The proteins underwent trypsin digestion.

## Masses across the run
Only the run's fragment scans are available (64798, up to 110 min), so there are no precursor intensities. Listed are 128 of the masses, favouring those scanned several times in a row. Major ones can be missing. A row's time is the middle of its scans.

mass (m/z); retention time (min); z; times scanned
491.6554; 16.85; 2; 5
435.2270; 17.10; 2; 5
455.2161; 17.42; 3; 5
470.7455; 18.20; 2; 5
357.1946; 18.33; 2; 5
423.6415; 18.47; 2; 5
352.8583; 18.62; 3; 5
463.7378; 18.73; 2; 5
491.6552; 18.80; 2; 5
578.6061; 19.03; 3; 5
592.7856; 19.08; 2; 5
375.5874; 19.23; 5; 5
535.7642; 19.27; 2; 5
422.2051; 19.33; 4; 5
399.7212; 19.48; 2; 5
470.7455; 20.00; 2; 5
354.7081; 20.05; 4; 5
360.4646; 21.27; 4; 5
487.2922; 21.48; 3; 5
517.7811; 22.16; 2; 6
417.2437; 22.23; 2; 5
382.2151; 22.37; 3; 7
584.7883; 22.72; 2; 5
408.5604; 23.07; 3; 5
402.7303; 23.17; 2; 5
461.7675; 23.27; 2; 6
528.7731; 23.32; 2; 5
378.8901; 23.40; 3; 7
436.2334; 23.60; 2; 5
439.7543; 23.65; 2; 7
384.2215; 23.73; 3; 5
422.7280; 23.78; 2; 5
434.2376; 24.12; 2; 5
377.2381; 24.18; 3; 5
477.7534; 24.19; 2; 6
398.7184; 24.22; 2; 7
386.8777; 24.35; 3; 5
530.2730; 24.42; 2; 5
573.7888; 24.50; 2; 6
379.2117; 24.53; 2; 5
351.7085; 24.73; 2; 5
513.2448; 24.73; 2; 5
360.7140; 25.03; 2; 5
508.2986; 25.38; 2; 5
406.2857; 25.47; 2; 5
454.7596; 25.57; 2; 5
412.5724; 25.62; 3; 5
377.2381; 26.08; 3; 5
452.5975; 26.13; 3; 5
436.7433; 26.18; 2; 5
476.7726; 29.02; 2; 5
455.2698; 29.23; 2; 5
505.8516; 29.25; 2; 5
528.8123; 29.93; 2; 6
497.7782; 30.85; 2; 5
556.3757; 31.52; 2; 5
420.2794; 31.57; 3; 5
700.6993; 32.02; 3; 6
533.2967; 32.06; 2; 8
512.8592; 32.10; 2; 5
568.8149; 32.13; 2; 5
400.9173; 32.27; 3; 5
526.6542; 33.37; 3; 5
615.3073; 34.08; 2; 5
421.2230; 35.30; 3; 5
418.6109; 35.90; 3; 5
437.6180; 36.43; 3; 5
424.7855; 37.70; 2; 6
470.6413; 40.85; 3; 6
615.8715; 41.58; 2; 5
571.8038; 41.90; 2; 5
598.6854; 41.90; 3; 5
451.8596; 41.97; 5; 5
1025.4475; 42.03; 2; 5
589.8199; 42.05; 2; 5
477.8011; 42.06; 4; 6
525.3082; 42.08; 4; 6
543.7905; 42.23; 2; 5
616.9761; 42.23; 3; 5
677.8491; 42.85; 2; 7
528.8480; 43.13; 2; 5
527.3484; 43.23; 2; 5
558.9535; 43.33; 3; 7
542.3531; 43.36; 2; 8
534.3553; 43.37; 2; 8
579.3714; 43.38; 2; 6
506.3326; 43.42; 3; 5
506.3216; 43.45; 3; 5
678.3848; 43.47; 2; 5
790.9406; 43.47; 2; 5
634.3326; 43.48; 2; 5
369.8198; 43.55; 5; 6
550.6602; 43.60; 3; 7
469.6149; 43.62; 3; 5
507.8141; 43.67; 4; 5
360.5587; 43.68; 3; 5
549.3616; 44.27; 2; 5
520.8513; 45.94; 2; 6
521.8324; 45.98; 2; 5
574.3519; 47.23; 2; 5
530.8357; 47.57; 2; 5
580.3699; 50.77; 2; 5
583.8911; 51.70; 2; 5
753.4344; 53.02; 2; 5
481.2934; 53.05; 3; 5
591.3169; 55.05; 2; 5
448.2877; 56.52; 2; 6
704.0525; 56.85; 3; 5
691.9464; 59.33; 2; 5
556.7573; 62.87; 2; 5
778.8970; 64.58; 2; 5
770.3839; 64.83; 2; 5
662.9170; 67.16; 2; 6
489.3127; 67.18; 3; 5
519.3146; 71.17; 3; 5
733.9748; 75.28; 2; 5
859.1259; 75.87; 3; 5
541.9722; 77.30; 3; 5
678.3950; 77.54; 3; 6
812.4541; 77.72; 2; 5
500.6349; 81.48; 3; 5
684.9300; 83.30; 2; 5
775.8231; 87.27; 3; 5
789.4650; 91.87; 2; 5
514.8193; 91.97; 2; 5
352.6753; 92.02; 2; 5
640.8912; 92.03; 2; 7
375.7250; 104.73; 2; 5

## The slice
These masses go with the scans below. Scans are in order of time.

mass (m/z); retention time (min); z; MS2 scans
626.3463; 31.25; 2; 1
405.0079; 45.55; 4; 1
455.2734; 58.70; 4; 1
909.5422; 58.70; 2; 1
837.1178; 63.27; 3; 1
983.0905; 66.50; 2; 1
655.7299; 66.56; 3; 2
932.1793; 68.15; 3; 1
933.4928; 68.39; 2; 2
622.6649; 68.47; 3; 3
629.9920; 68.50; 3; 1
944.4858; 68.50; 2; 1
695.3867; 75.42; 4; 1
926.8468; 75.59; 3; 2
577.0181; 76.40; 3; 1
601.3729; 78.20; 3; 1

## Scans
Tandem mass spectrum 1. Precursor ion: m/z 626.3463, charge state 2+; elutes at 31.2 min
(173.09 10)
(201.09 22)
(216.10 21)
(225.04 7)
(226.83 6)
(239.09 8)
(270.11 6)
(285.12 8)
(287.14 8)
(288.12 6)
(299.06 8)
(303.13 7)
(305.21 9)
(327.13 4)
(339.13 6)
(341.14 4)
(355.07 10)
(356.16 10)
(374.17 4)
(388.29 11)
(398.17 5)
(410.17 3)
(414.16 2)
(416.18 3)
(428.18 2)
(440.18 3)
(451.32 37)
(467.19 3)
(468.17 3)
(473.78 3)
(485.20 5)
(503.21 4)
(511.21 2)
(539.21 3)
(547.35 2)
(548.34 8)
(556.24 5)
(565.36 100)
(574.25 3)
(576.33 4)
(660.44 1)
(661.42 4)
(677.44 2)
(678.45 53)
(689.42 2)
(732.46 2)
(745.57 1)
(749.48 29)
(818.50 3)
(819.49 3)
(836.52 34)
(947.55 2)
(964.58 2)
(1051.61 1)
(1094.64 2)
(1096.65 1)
Hits:
  AESQSAINK[TMTpro], probability 0.99
Peak labels:
m/z 451.32: y1
m/z 565.36: y2
m/z 678.45: y3
m/z 749.48: y4
m/z 836.52: y5
m/z 964.58: y6
m/z 1051.61: y7
m/z 201.09: b2
m/z 288.12: b3
m/z 416.18: b4
m/z 503.21: b5
m/z 574.25: b6
m/z 547.35: y2-18
m/z 548.34: y2-17
m/z 660.44: y3-18
m/z 661.42: y3-17
m/z 732.46: y4-17
m/z 818.50: y5-18
m/z 819.49: y5-17
m/z 947.55: y6-17
m/z 473.78: y6-18(2+)
m/z 270.11: b3-18
m/z 398.17: b4-18
m/z 485.20: b5-18
m/z 556.24: b6-18
m/z 173.09: a2
m/z 216.10: internal SQ
m/z 285.12: internal SQS-18
m/z 287.14: internal QSA
m/z 303.13: internal SQS
m/z 374.17: internal SQSA
m/z 305.21: tag ion

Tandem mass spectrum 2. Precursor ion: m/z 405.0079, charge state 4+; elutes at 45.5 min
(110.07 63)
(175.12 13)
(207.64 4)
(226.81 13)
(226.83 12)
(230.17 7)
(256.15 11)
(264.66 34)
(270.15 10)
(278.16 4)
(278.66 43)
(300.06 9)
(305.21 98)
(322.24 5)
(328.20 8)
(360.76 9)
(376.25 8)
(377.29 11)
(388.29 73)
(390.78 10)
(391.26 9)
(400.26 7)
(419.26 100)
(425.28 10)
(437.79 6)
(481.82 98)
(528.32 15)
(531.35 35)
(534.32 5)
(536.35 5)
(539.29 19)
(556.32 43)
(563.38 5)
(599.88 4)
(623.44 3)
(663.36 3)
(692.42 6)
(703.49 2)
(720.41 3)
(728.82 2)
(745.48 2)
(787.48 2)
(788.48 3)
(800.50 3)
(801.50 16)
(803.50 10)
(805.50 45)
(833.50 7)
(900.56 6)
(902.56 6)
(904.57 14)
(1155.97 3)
Hits:
  [TMTpro]-NHVLELK[TMTpro]R, probability 0.99
Peak labels:
m/z 175.12: y1
m/z 360.76: y3(2+)
m/z 425.28: y4(2+)
m/z 481.82: y5(2+)
m/z 531.35: y6(2+)
m/z 599.88: y7(2+)
m/z 400.26: y7(3+)
m/z 419.26: b1
m/z 556.32: b2
m/z 278.66: b2(2+)
m/z 328.20: b3(2+)
m/z 539.29: b2-17
m/z 270.15: b2-17(2+)
m/z 391.26: a1
m/z 528.32: a2
m/z 110.07: immonium H
m/z 305.21: tag ion

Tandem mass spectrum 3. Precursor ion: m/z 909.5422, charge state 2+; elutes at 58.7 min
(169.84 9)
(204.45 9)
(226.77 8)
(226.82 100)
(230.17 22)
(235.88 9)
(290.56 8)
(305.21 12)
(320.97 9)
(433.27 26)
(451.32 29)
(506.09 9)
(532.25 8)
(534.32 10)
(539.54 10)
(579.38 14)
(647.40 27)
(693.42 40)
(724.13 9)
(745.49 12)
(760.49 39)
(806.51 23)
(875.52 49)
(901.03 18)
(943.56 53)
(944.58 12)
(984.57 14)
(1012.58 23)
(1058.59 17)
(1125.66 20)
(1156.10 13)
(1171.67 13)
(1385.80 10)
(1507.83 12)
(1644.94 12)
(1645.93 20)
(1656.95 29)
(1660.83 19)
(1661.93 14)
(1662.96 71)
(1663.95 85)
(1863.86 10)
Hits:
  [TMTpro]-QTLIDHLNQK[TMTpro], probability 0.99
Peak labels:
m/z 451.32: y1
m/z 579.38: y2
m/z 693.42: y3
m/z 806.51: y4
m/z 943.56: y5
m/z 1058.59: y6
m/z 1171.67: y7
m/z 1385.80: y9
m/z 433.27: b1
m/z 534.32: b2
m/z 647.40: b3
m/z 760.49: b4
m/z 875.52: b5
m/z 1012.58: b6
m/z 1125.66: b7
m/z 901.03: parent-17(2+)
m/z 305.21: tag ion

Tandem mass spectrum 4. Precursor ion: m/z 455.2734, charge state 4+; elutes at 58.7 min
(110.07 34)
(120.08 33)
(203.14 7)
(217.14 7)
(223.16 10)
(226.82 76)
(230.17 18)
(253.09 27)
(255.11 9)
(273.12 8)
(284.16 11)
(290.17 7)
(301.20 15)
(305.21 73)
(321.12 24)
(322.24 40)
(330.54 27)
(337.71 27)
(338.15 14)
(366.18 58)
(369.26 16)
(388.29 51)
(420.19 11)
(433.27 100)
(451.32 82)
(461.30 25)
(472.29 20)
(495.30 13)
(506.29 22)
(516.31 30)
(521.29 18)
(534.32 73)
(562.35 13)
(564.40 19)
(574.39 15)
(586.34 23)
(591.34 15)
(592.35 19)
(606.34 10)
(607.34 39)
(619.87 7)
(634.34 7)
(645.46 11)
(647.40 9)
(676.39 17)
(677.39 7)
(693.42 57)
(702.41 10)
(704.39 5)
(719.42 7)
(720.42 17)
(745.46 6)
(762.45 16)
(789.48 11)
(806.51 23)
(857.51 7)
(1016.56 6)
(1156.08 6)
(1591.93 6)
Same neutral mass as scan 3, in a different charge state and at about the same time. Recurring here: scan 3's b1, b2, b3, y1, y3 and y4.
Hits:
  [TMTpro]-QTLIDHLNQK[TMTpro], probability 0.99
Peak labels:
m/z 451.32: y1
m/z 693.42: y3
m/z 806.51: y4
m/z 472.29: y5(2+)
m/z 586.34: y7(2+)
m/z 433.27: b1
m/z 534.32: b2
m/z 647.40: b3
m/z 562.35: y2-17
m/z 676.39: y3-17
m/z 789.48: y4-17
m/z 521.29: y6-17(2+)
m/z 516.31: b2-18
m/z 857.51: b5-18
m/z 366.18: internal IDH
m/z 110.07: immonium H
m/z 305.21: tag ion

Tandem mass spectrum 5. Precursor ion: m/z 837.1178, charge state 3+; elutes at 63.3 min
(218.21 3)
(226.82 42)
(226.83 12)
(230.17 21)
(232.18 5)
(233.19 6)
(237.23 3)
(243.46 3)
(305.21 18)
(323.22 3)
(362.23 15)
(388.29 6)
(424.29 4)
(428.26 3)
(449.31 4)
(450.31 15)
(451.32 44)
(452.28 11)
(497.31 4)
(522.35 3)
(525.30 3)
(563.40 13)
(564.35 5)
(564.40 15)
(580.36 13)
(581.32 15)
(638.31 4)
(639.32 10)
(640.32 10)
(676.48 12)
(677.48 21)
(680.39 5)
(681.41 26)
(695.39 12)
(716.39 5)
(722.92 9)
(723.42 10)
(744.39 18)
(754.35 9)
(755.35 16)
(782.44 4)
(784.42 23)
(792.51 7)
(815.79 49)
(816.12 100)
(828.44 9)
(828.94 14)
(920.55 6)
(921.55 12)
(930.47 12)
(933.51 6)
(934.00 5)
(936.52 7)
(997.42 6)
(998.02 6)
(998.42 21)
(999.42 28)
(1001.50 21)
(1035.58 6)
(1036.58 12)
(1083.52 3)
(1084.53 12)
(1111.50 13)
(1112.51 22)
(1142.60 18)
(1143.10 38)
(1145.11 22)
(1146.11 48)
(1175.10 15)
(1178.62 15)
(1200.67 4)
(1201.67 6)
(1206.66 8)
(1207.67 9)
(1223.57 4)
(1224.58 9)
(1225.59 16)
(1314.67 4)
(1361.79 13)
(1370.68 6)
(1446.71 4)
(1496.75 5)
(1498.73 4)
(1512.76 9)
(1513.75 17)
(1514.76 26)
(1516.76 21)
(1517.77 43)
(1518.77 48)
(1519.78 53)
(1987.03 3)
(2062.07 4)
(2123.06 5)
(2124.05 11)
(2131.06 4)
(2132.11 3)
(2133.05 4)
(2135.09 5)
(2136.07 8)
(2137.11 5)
Hits:
  [TMTpro]-FEYWAM[Oxidation]PHK[TMTpro]DEK[TMTpro], probability 0.90
Peak labels:
m/z 451.32: y1
m/z 580.36: y2
m/z 695.39: y3
m/z 564.35: y4(2+)
m/z 1361.79: y6
m/z 681.41: y6(2+)
m/z 452.28: b1
m/z 581.32: b2
m/z 744.39: b3
m/z 930.47: b4
m/z 1001.50: b5
m/z 424.29: a1
m/z 716.39: a3
m/z 815.79: parent-64(3+)
m/z 305.21: tag ion
m/z 816.12: parent-64(3+) 13C

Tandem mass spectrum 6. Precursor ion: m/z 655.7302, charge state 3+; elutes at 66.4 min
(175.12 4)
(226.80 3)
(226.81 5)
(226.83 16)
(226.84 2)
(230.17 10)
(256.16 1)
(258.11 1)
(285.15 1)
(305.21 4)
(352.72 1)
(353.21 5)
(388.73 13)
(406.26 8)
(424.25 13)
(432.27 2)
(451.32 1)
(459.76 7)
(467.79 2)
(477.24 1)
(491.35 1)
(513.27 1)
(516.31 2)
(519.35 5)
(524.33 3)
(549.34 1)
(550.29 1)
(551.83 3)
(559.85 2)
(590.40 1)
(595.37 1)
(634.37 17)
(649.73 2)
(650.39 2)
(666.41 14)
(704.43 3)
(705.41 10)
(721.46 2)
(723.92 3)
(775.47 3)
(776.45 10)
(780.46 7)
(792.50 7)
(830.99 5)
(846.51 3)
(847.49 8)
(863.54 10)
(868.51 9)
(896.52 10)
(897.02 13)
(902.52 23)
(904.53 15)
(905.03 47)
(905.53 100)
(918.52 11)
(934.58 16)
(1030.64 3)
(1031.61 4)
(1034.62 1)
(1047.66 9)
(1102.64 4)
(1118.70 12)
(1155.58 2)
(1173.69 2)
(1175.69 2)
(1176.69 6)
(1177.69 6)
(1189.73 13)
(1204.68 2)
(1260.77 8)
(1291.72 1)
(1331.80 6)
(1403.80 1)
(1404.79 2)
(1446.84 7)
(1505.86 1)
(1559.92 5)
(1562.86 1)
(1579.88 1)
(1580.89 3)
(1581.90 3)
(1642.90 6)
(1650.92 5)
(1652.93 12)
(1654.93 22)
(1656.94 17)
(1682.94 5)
Hits:
  [TMTpro]-TLDAAAALAAANK[TMTpro]R, probability 0.99
Peak labels:
m/z 175.12: y1
m/z 721.46: y3
m/z 792.50: y4
m/z 863.54: y5
m/z 432.27: y5(2+)
m/z 934.58: y6
m/z 467.79: y6(2+)
m/z 1047.66: y7
m/z 524.33: y7(2+)
m/z 1118.70: y8
m/z 559.85: y8(2+)
m/z 1189.73: y9
m/z 595.37: y9(2+)
m/z 1260.77: y10
m/z 1331.80: y11
m/z 666.41: y11(2+)
m/z 1446.84: y12
m/z 723.92: y12(2+)
m/z 1559.92: y13
m/z 780.46: y13(2+)
m/z 406.26: b1
m/z 519.35: b2
m/z 634.37: b3
m/z 705.41: b4
m/z 776.45: b5
m/z 847.49: b6
m/z 918.52: b7
m/z 1031.61: b8
m/z 1102.64: b9
m/z 1173.69: b10
m/z 590.40: y2-17
m/z 704.43: y3-17
m/z 352.72: y3-17(2+)
m/z 775.47: y4-17
m/z 846.51: y5-17
m/z 1030.64: y7-17
m/z 491.35: a2
m/z 649.73: parent-18(3+)
m/z 256.16: internal AAL
m/z 258.11: internal DAA
m/z 285.15: internal AAAA
m/z 305.21: tag ion

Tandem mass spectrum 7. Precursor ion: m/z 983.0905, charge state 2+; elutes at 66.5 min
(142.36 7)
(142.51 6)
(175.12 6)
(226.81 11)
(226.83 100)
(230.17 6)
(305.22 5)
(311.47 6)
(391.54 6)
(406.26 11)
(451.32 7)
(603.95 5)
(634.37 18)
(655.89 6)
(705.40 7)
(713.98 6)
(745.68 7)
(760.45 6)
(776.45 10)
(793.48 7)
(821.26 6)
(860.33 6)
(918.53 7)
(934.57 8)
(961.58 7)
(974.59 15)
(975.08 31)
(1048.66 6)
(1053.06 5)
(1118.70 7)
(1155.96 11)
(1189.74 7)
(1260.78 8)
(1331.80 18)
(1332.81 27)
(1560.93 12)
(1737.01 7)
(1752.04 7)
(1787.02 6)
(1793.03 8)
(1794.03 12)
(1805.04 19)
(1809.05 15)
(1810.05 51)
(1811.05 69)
The same neutral mass as scan 6, in a different charge state and at about the same time. The peaks in common include that scan's b5, b7, y1, y6, y8, y9, y10 and y11.
Hits:
  [TMTpro]-TLDAAAALAAANK[TMTpro]R, probability 0.99
Peak labels:
m/z 175.12: y1
m/z 934.57: y6
m/z 1118.70: y8
m/z 1189.74: y9
m/z 1260.78: y10
m/z 1331.80: y11
m/z 406.26: b1
m/z 634.37: b3
m/z 705.40: b4
m/z 776.45: b5
m/z 918.53: b7
m/z 974.59: parent-17(2+)
m/z 305.22: tag ion
m/z 1332.81: y11 13C

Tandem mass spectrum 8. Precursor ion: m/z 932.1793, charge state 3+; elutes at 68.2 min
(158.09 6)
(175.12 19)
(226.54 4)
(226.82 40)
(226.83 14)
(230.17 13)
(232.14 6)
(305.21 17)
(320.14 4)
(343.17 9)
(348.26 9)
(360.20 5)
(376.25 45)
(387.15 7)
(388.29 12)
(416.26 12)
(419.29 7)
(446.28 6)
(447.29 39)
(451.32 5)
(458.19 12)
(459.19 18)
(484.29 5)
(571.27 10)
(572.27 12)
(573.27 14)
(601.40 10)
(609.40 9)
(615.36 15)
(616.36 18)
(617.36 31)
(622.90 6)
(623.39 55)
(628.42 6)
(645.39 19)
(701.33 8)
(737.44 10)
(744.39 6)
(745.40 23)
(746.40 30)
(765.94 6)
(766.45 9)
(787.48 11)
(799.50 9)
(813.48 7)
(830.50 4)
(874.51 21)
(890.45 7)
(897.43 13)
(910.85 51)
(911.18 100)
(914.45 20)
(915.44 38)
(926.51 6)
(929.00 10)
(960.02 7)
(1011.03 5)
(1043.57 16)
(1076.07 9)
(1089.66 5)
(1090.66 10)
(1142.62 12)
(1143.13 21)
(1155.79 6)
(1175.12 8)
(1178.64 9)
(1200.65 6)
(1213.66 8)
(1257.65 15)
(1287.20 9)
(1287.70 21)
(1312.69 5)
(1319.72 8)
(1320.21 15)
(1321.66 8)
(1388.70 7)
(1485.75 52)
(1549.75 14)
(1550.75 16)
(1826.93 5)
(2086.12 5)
Hits:
  [TMTpro]-AAPTPAK[TMTpro]PMGPNDYM[Oxidation]VIGLAR, probability 0.99
Peak labels:
m/z 175.12: y1
m/z 416.26: y4
m/z 628.42: y6
m/z 1321.66: y12
m/z 1549.75: y14
m/z 376.25: b1
m/z 447.29: b2
m/z 645.39: b4
m/z 813.48: b6
m/z 623.39: b7(2+)
m/z 737.44: b9(2+)
m/z 929.00: b13(2+)
m/z 158.09: y1-17
m/z 874.51: y8-64
m/z 1257.65: y12-64
m/z 1388.70: y13-64
m/z 1485.75: y14-64
m/z 348.26: a1
m/z 419.29: a2
m/z 910.85: parent-64(3+)
m/z 926.51: parent-17(3+)
m/z 601.40: internal PAK[TMTpro]
m/z 799.50: internal PTPAK[TMTpro]
m/z 305.21: tag ion
m/z 911.18: parent-64(3+) 13C
m/z 1550.75: y14 13C

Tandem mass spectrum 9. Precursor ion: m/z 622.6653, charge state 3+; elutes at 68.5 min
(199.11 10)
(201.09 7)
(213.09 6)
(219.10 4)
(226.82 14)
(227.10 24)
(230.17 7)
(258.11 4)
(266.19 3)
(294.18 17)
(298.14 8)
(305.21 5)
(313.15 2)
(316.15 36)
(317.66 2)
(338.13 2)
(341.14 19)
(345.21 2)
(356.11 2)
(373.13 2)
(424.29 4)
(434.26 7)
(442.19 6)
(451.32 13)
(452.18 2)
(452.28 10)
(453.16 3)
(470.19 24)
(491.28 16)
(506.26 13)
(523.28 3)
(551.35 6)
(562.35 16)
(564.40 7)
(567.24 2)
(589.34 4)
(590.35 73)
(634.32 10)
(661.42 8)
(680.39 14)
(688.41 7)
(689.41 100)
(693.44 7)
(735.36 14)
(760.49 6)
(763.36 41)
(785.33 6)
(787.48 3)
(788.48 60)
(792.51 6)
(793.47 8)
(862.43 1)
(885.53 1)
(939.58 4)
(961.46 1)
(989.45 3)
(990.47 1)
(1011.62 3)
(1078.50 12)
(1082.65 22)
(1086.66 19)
Hits:
  [TMTpro]-EGVVVPPVPDQEPEA, probability 0.99
Peak labels:
m/z 219.10: y2
m/z 316.15: y3
m/z 785.33: y7
m/z 1078.50: y10
m/z 434.26: b1
m/z 491.28: b2
m/z 590.35: b3
m/z 689.41: b4
m/z 788.48: b5
m/z 885.53: b6
m/z 201.09: y2-18
m/z 298.14: y3-18
m/z 562.35: a3
m/z 661.42: a4
m/z 760.49: a5
m/z 199.11: internal EP-28
m/z 213.09: internal PD
m/z 227.10: internal EP
m/z 258.11: internal QE
m/z 294.18: internal VPP
m/z 341.14: internal PDQ
m/z 373.13: internal DQE
m/z 470.19: internal PDQE
m/z 506.26: internal PPVPD
m/z 567.24: internal PDQEP
m/z 634.32: internal PPVPDQ
m/z 305.21: tag ion

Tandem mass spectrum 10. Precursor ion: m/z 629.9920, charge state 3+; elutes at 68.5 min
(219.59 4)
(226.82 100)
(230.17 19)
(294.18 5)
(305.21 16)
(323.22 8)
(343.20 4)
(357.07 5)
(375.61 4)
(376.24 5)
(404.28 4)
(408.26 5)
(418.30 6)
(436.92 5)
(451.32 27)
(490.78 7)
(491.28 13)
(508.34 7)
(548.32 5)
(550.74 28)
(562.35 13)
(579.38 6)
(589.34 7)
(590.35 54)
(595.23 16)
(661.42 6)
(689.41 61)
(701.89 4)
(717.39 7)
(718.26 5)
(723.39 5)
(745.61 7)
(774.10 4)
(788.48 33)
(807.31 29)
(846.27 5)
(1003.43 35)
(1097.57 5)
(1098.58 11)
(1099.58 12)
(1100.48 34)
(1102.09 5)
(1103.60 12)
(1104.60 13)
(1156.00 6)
Compared with scan 9, this peptide measures about 21.98 Da heavier. Recurring here: that scan's b2, b3, b4 and b5. Shifted by that mass: scan 9's y7 to 807.31, y10 to 1100.48.
Hits:
  [TMTpro]-EGVVVPPVPDQEPEA, carrying a sodium ion in place of a proton (+21.982 Da) at an undetermined site, probability 0.90
Peak labels:
m/z 595.23: y5
m/z 807.31: y7
m/z 1003.43: y9
m/z 1100.48: y10
m/z 491.28: b2
m/z 590.35: b3
m/z 689.41: b4
m/z 788.48: b5
m/z 562.35: a3
m/z 661.42: a4
m/z 294.18: internal VPP
m/z 718.26: internal PDQE[Cation:Na]PE
m/z 305.21: tag ion

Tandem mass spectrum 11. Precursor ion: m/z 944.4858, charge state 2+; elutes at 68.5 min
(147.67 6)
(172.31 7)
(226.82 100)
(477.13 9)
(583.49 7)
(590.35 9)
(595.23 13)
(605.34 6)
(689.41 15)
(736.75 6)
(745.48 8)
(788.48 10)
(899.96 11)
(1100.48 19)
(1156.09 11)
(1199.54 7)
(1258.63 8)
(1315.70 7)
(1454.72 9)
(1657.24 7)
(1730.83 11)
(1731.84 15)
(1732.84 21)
Hits:
  [TMTpro]-EGVVVPPVPDQEPEA, carrying a sodium ion in place of a proton (+21.982 Da) at an undetermined site, probability 0.40
  anything else, probability 0.60
Peak labels:
m/z 595.23: y5
m/z 1100.48: y10
m/z 1199.54: y11
m/z 1454.72: y14
m/z 590.35: b3
m/z 689.41: b4
m/z 788.48: b5

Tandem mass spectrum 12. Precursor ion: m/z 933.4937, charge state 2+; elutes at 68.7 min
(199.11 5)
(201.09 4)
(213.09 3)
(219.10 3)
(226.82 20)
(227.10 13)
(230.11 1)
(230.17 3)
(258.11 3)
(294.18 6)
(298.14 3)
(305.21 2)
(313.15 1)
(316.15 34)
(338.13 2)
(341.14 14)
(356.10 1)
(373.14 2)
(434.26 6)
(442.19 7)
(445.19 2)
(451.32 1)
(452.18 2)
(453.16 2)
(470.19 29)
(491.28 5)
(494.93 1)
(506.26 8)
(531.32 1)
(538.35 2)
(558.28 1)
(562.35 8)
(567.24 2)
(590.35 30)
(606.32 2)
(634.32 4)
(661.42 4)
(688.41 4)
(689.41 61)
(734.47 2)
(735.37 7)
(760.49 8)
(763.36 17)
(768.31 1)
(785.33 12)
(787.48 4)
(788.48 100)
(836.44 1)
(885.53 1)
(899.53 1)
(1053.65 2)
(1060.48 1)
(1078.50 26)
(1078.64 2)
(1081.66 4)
The same neutral mass as scan 9, at another charge and at about the same time. Recurring here: scan 9's b3, b4, b5, b6, y2, y3, y7 and y10.
Hits:
  [TMTpro]-EGVVVPPVPDQEPEA, probability 0.99
Peak labels:
m/z 219.10: y2
m/z 316.15: y3
m/z 445.19: y4
m/z 785.33: y7
m/z 1078.50: y10
m/z 434.26: b1
m/z 491.28: b2
m/z 590.35: b3
m/z 689.41: b4
m/z 788.48: b5
m/z 885.53: b6
m/z 1081.66: b8
m/z 201.09: y2-18
m/z 298.14: y3-18
m/z 768.31: y7-17
m/z 1060.48: y10-18
m/z 562.35: a3
m/z 661.42: a4
m/z 760.49: a5
m/z 1053.65: a8
m/z 199.11: internal EP-28
m/z 213.09: internal PD
m/z 227.10: internal EP
m/z 230.11: internal QE-28
m/z 258.11: internal QE
m/z 294.18: internal VPP
m/z 341.14: internal PDQ
m/z 373.14: internal DQE
m/z 470.19: internal PDQE
m/z 506.26: internal PPVPD
m/z 567.24: internal PDQEP
m/z 634.32: internal PPVPDQ
m/z 305.21: tag ion

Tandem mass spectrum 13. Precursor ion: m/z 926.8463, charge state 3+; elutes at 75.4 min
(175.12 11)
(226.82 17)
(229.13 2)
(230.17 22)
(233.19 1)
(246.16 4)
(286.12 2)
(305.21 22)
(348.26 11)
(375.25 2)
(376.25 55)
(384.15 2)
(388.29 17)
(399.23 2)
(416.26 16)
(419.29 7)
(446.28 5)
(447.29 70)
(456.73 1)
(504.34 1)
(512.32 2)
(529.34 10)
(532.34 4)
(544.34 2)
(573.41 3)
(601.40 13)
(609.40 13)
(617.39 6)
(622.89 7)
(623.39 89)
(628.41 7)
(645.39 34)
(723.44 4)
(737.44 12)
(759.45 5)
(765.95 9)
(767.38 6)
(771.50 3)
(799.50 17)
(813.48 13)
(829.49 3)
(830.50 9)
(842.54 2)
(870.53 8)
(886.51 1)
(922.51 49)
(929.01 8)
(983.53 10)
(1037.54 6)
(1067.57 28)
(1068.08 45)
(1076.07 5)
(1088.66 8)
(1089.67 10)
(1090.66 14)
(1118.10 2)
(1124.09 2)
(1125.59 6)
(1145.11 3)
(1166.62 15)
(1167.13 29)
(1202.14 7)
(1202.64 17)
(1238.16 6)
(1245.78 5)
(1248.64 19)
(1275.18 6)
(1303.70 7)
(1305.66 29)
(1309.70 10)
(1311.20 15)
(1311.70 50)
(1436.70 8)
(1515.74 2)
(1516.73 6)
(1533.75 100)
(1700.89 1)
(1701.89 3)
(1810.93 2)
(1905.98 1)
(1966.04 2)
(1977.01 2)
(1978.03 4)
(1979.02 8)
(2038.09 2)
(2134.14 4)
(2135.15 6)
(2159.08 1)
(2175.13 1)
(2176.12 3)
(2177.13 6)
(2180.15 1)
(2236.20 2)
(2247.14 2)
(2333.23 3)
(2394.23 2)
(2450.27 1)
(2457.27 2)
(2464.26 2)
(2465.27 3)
Relative to scan 8, this peptide measures about 16.00 Da lighter. The peaks in common include scan 8's b4, b6, b7(2+), b9(2+), b13(2+), y1, y4 and y6. Shifted by that mass: scan 8's y12 to 1305.66, y14 to 1533.75.
Hits:
  [TMTpro]-AAPTPAK[TMTpro]PMGPNDYMVIGLAR, probability 0.99
Peak labels:
m/z 175.12: y1
m/z 246.16: y2
m/z 416.26: y4
m/z 529.34: y5
m/z 628.41: y6
m/z 759.45: y7
m/z 922.51: y8
m/z 1037.54: y9
m/z 1248.64: y11
m/z 1305.66: y12
m/z 1436.70: y13
m/z 1533.75: y14
m/z 767.38: y14(2+)
m/z 1966.04: y15
m/z 983.53: y15(2+)
m/z 2134.14: y17
m/z 1067.57: y17(2+)
m/z 1118.10: y18(2+)
m/z 1166.62: y19(2+)
m/z 1202.14: y20(2+)
m/z 376.25: b1
m/z 447.29: b2
m/z 544.34: b3
m/z 645.39: b4
m/z 813.48: b6
m/z 1245.78: b7
m/z 623.39: b7(2+)
m/z 737.44: b9(2+)
m/z 765.95: b10(2+)
m/z 929.01: b13(2+)
m/z 1076.07: b15(2+)
m/z 1125.59: b16(2+)
m/z 229.13: y2-17
m/z 399.23: y4-17
m/z 512.32: y5-17
m/z 1515.74: y14-18
m/z 1516.73: y14-17
m/z 348.26: a1
m/z 419.29: a2
m/z 617.39: a4
m/z 286.12: internal PMG
m/z 384.15: internal GPND
m/z 504.34: internal AK[TMTpro]
m/z 799.50: internal PTPAK[TMTpro]
m/z 829.49: internal PAK[TMTpro]PM
m/z 886.51: internal PAK[TMTpro]PMG
m/z 305.21: tag ion
m/z 1068.08: y17(2+) 13C
m/z 1167.13: y19(2+) 13C
m/z 1202.64: y20(2+) 13C
m/z 2135.15: y17 13C

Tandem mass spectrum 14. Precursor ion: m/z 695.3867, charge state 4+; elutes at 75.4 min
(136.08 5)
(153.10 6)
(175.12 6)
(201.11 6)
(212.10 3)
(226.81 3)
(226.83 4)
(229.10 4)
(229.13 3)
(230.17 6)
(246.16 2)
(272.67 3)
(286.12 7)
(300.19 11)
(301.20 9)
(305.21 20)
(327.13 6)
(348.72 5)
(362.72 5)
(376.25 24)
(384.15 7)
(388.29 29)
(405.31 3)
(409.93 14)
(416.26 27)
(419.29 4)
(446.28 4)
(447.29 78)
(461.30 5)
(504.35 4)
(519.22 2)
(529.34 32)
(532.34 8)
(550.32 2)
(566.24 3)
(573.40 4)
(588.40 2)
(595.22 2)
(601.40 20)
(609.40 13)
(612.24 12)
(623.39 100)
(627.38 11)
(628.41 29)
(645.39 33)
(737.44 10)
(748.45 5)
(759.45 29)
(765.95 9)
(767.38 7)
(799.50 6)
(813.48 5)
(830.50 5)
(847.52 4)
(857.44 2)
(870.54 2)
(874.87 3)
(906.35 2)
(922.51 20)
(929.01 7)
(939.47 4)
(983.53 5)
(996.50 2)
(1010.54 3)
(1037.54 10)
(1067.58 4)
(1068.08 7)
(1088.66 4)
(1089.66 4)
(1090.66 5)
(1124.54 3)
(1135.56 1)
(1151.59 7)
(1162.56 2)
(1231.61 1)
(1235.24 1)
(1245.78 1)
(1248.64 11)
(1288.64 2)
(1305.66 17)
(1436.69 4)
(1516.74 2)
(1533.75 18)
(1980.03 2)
The same neutral mass as scan 13, at another charge and at about the same time. The peaks in common include that scan's y9, y11, y12, y13, y14, y14(2+), y15(2+) and y17(2+).
Hits:
  [TMTpro]-AAPTPAK[TMTpro]PMGPNDYMVIGLAR, probability 0.99
Peak labels:
m/z 175.12: y1
m/z 246.16: y2
m/z 416.26: y4
m/z 529.34: y5
m/z 628.41: y6
m/z 759.45: y7
m/z 922.51: y8
m/z 1037.54: y9
m/z 1151.59: y10
m/z 1248.64: y11
m/z 1305.66: y12
m/z 1436.69: y13
m/z 1533.75: y14
m/z 767.38: y14(2+)
m/z 983.53: y15(2+)
m/z 1067.58: y17(2+)
m/z 376.25: b1
m/z 447.29: b2
m/z 645.39: b4
m/z 813.48: b6
m/z 1245.78: b7
m/z 623.39: b7(2+)
m/z 737.44: b9(2+)
m/z 765.95: b10(2+)
m/z 929.01: b13(2+)
m/z 1010.54: b14(2+)
m/z 229.13: y2-17
m/z 1231.61: y11-17
m/z 1288.64: y12-17
m/z 1516.74: y14-17
m/z 627.38: b4-18
m/z 419.29: a2
m/z 201.11: internal PM-28
m/z 212.10: internal PN
m/z 229.10: internal PM
m/z 286.12: internal PMG
m/z 327.13: internal PND
m/z 384.15: internal GPND
m/z 504.35: internal AK[TMTpro]
m/z 612.24: internal PMGPND
m/z 799.50: internal PTPAK[TMTpro]
m/z 136.08: immonium Y
m/z 305.21: tag ion
m/z 1068.08: y17(2+) 13C

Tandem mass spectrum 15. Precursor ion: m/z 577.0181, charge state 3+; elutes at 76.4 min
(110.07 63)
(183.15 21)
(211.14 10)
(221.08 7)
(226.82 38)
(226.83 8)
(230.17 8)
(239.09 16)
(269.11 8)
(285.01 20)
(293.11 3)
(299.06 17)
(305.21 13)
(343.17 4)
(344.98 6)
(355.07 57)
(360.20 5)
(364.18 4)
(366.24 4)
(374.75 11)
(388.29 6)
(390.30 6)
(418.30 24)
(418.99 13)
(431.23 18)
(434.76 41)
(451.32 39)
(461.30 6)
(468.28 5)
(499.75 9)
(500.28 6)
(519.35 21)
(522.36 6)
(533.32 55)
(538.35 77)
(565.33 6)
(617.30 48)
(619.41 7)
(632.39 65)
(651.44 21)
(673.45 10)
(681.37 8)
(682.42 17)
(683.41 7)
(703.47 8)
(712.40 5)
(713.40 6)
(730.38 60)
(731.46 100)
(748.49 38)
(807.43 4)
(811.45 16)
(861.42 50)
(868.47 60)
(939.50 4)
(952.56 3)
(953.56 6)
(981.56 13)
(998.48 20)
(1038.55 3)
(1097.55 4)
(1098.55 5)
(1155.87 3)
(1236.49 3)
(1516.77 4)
Hits:
  [TMTpro]-LTYEGLPLSK[TMTpro], probability 0.99
Peak labels:
m/z 451.32: y1
m/z 538.35: y2
m/z 651.44: y3
m/z 748.49: y4
m/z 374.75: y4(2+)
m/z 418.30: b1
m/z 519.35: b2
m/z 811.45: b4
m/z 868.47: b5
m/z 981.56: b6
m/z 731.46: y4-17
m/z 390.30: a1
m/z 953.56: a6
m/z 305.21: tag ion
Probable second peptide in the scan: [TMTpro]-LDVVHMLGEAGGAR [z=3] - y4 360.20, y5 431.23, b2 533.32, y7 617.30, b3 632.39, y8 730.38, y9 861.42, y10 998.48, y11 1097.55

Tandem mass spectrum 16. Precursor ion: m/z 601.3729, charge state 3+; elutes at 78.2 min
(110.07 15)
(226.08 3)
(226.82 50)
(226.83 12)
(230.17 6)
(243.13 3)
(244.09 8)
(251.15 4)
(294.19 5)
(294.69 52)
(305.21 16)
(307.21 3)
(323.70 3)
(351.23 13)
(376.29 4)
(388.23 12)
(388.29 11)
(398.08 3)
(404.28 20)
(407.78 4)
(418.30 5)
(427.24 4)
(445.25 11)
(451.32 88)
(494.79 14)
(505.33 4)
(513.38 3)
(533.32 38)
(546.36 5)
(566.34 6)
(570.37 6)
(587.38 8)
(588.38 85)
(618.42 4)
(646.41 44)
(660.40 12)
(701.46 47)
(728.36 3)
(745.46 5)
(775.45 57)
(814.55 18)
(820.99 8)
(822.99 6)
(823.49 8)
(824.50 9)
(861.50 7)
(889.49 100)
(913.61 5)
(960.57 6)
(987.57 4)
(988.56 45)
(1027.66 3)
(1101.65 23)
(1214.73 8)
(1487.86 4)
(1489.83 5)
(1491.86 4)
Hits:
  [TMTpro]-VELENVLLHK[TMTpro], probability 0.99
Peak labels:
m/z 451.32: y1
m/z 588.38: y2
m/z 294.69: y2(2+)
m/z 701.46: y3
m/z 351.23: y3(2+)
m/z 814.55: y4
m/z 407.78: y4(2+)
m/z 913.61: y5
m/z 1027.66: y6
m/z 404.28: b1
m/z 533.32: b2
m/z 646.41: b3
m/z 775.45: b4
m/z 889.49: b5
m/z 988.56: b6
m/z 1101.65: b7
m/z 1214.73: b8
m/z 570.37: y2-18
m/z 376.29: a1
m/z 505.33: a2
m/z 618.42: a3
m/z 861.50: a5
m/z 960.57: a6
m/z 226.08: internal EN-18
m/z 243.13: internal EL
m/z 244.09: internal EN
m/z 251.15: internal LH
m/z 110.07: immonium H
m/z 305.21: tag ion

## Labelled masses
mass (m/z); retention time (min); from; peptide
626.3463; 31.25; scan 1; AESQSAINK[TMTpro]
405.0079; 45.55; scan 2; [TMTpro]-NHVLELK[TMTpro]R
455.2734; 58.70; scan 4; [TMTpro]-QTLIDHLNQK[TMTpro]
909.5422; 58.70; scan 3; [TMTpro]-QTLIDHLNQK[TMTpro]
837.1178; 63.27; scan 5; [TMTpro]-FEYWAM[Oxidation]PHK[TMTpro]DEK[TMTpro]
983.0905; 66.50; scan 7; [TMTpro]-TLDAAAALAAANK[TMTpro]R
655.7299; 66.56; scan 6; [TMTpro]-TLDAAAALAAANK[TMTpro]R
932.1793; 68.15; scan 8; [TMTpro]-AAPTPAK[TMTpro]PMGPNDYM[Oxidation]VIGLAR
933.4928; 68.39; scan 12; [TMTpro]-EGVVVPPVPDQEPEA
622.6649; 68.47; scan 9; [TMTpro]-EGVVVPPVPDQEPEA
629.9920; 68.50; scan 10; [TMTpro]-EGVVVPPVPDQEPEA, carrying a sodium ion in place of a proton (+21.982 Da) at an undetermined site
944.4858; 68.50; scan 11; [TMTpro]-EGVVVPPVPDQEPEA with a sodium ion in place of a proton (+21.982 Da) (unlocalised) (only a guess)
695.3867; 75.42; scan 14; [TMTpro]-AAPTPAK[TMTpro]PMGPNDYMVIGLAR
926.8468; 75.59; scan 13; [TMTpro]-AAPTPAK[TMTpro]PMGPNDYMVIGLAR
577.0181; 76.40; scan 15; [TMTpro]-LTYEGLPLSK[TMTpro]
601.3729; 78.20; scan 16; [TMTpro]-VELENVLLHK[TMTpro]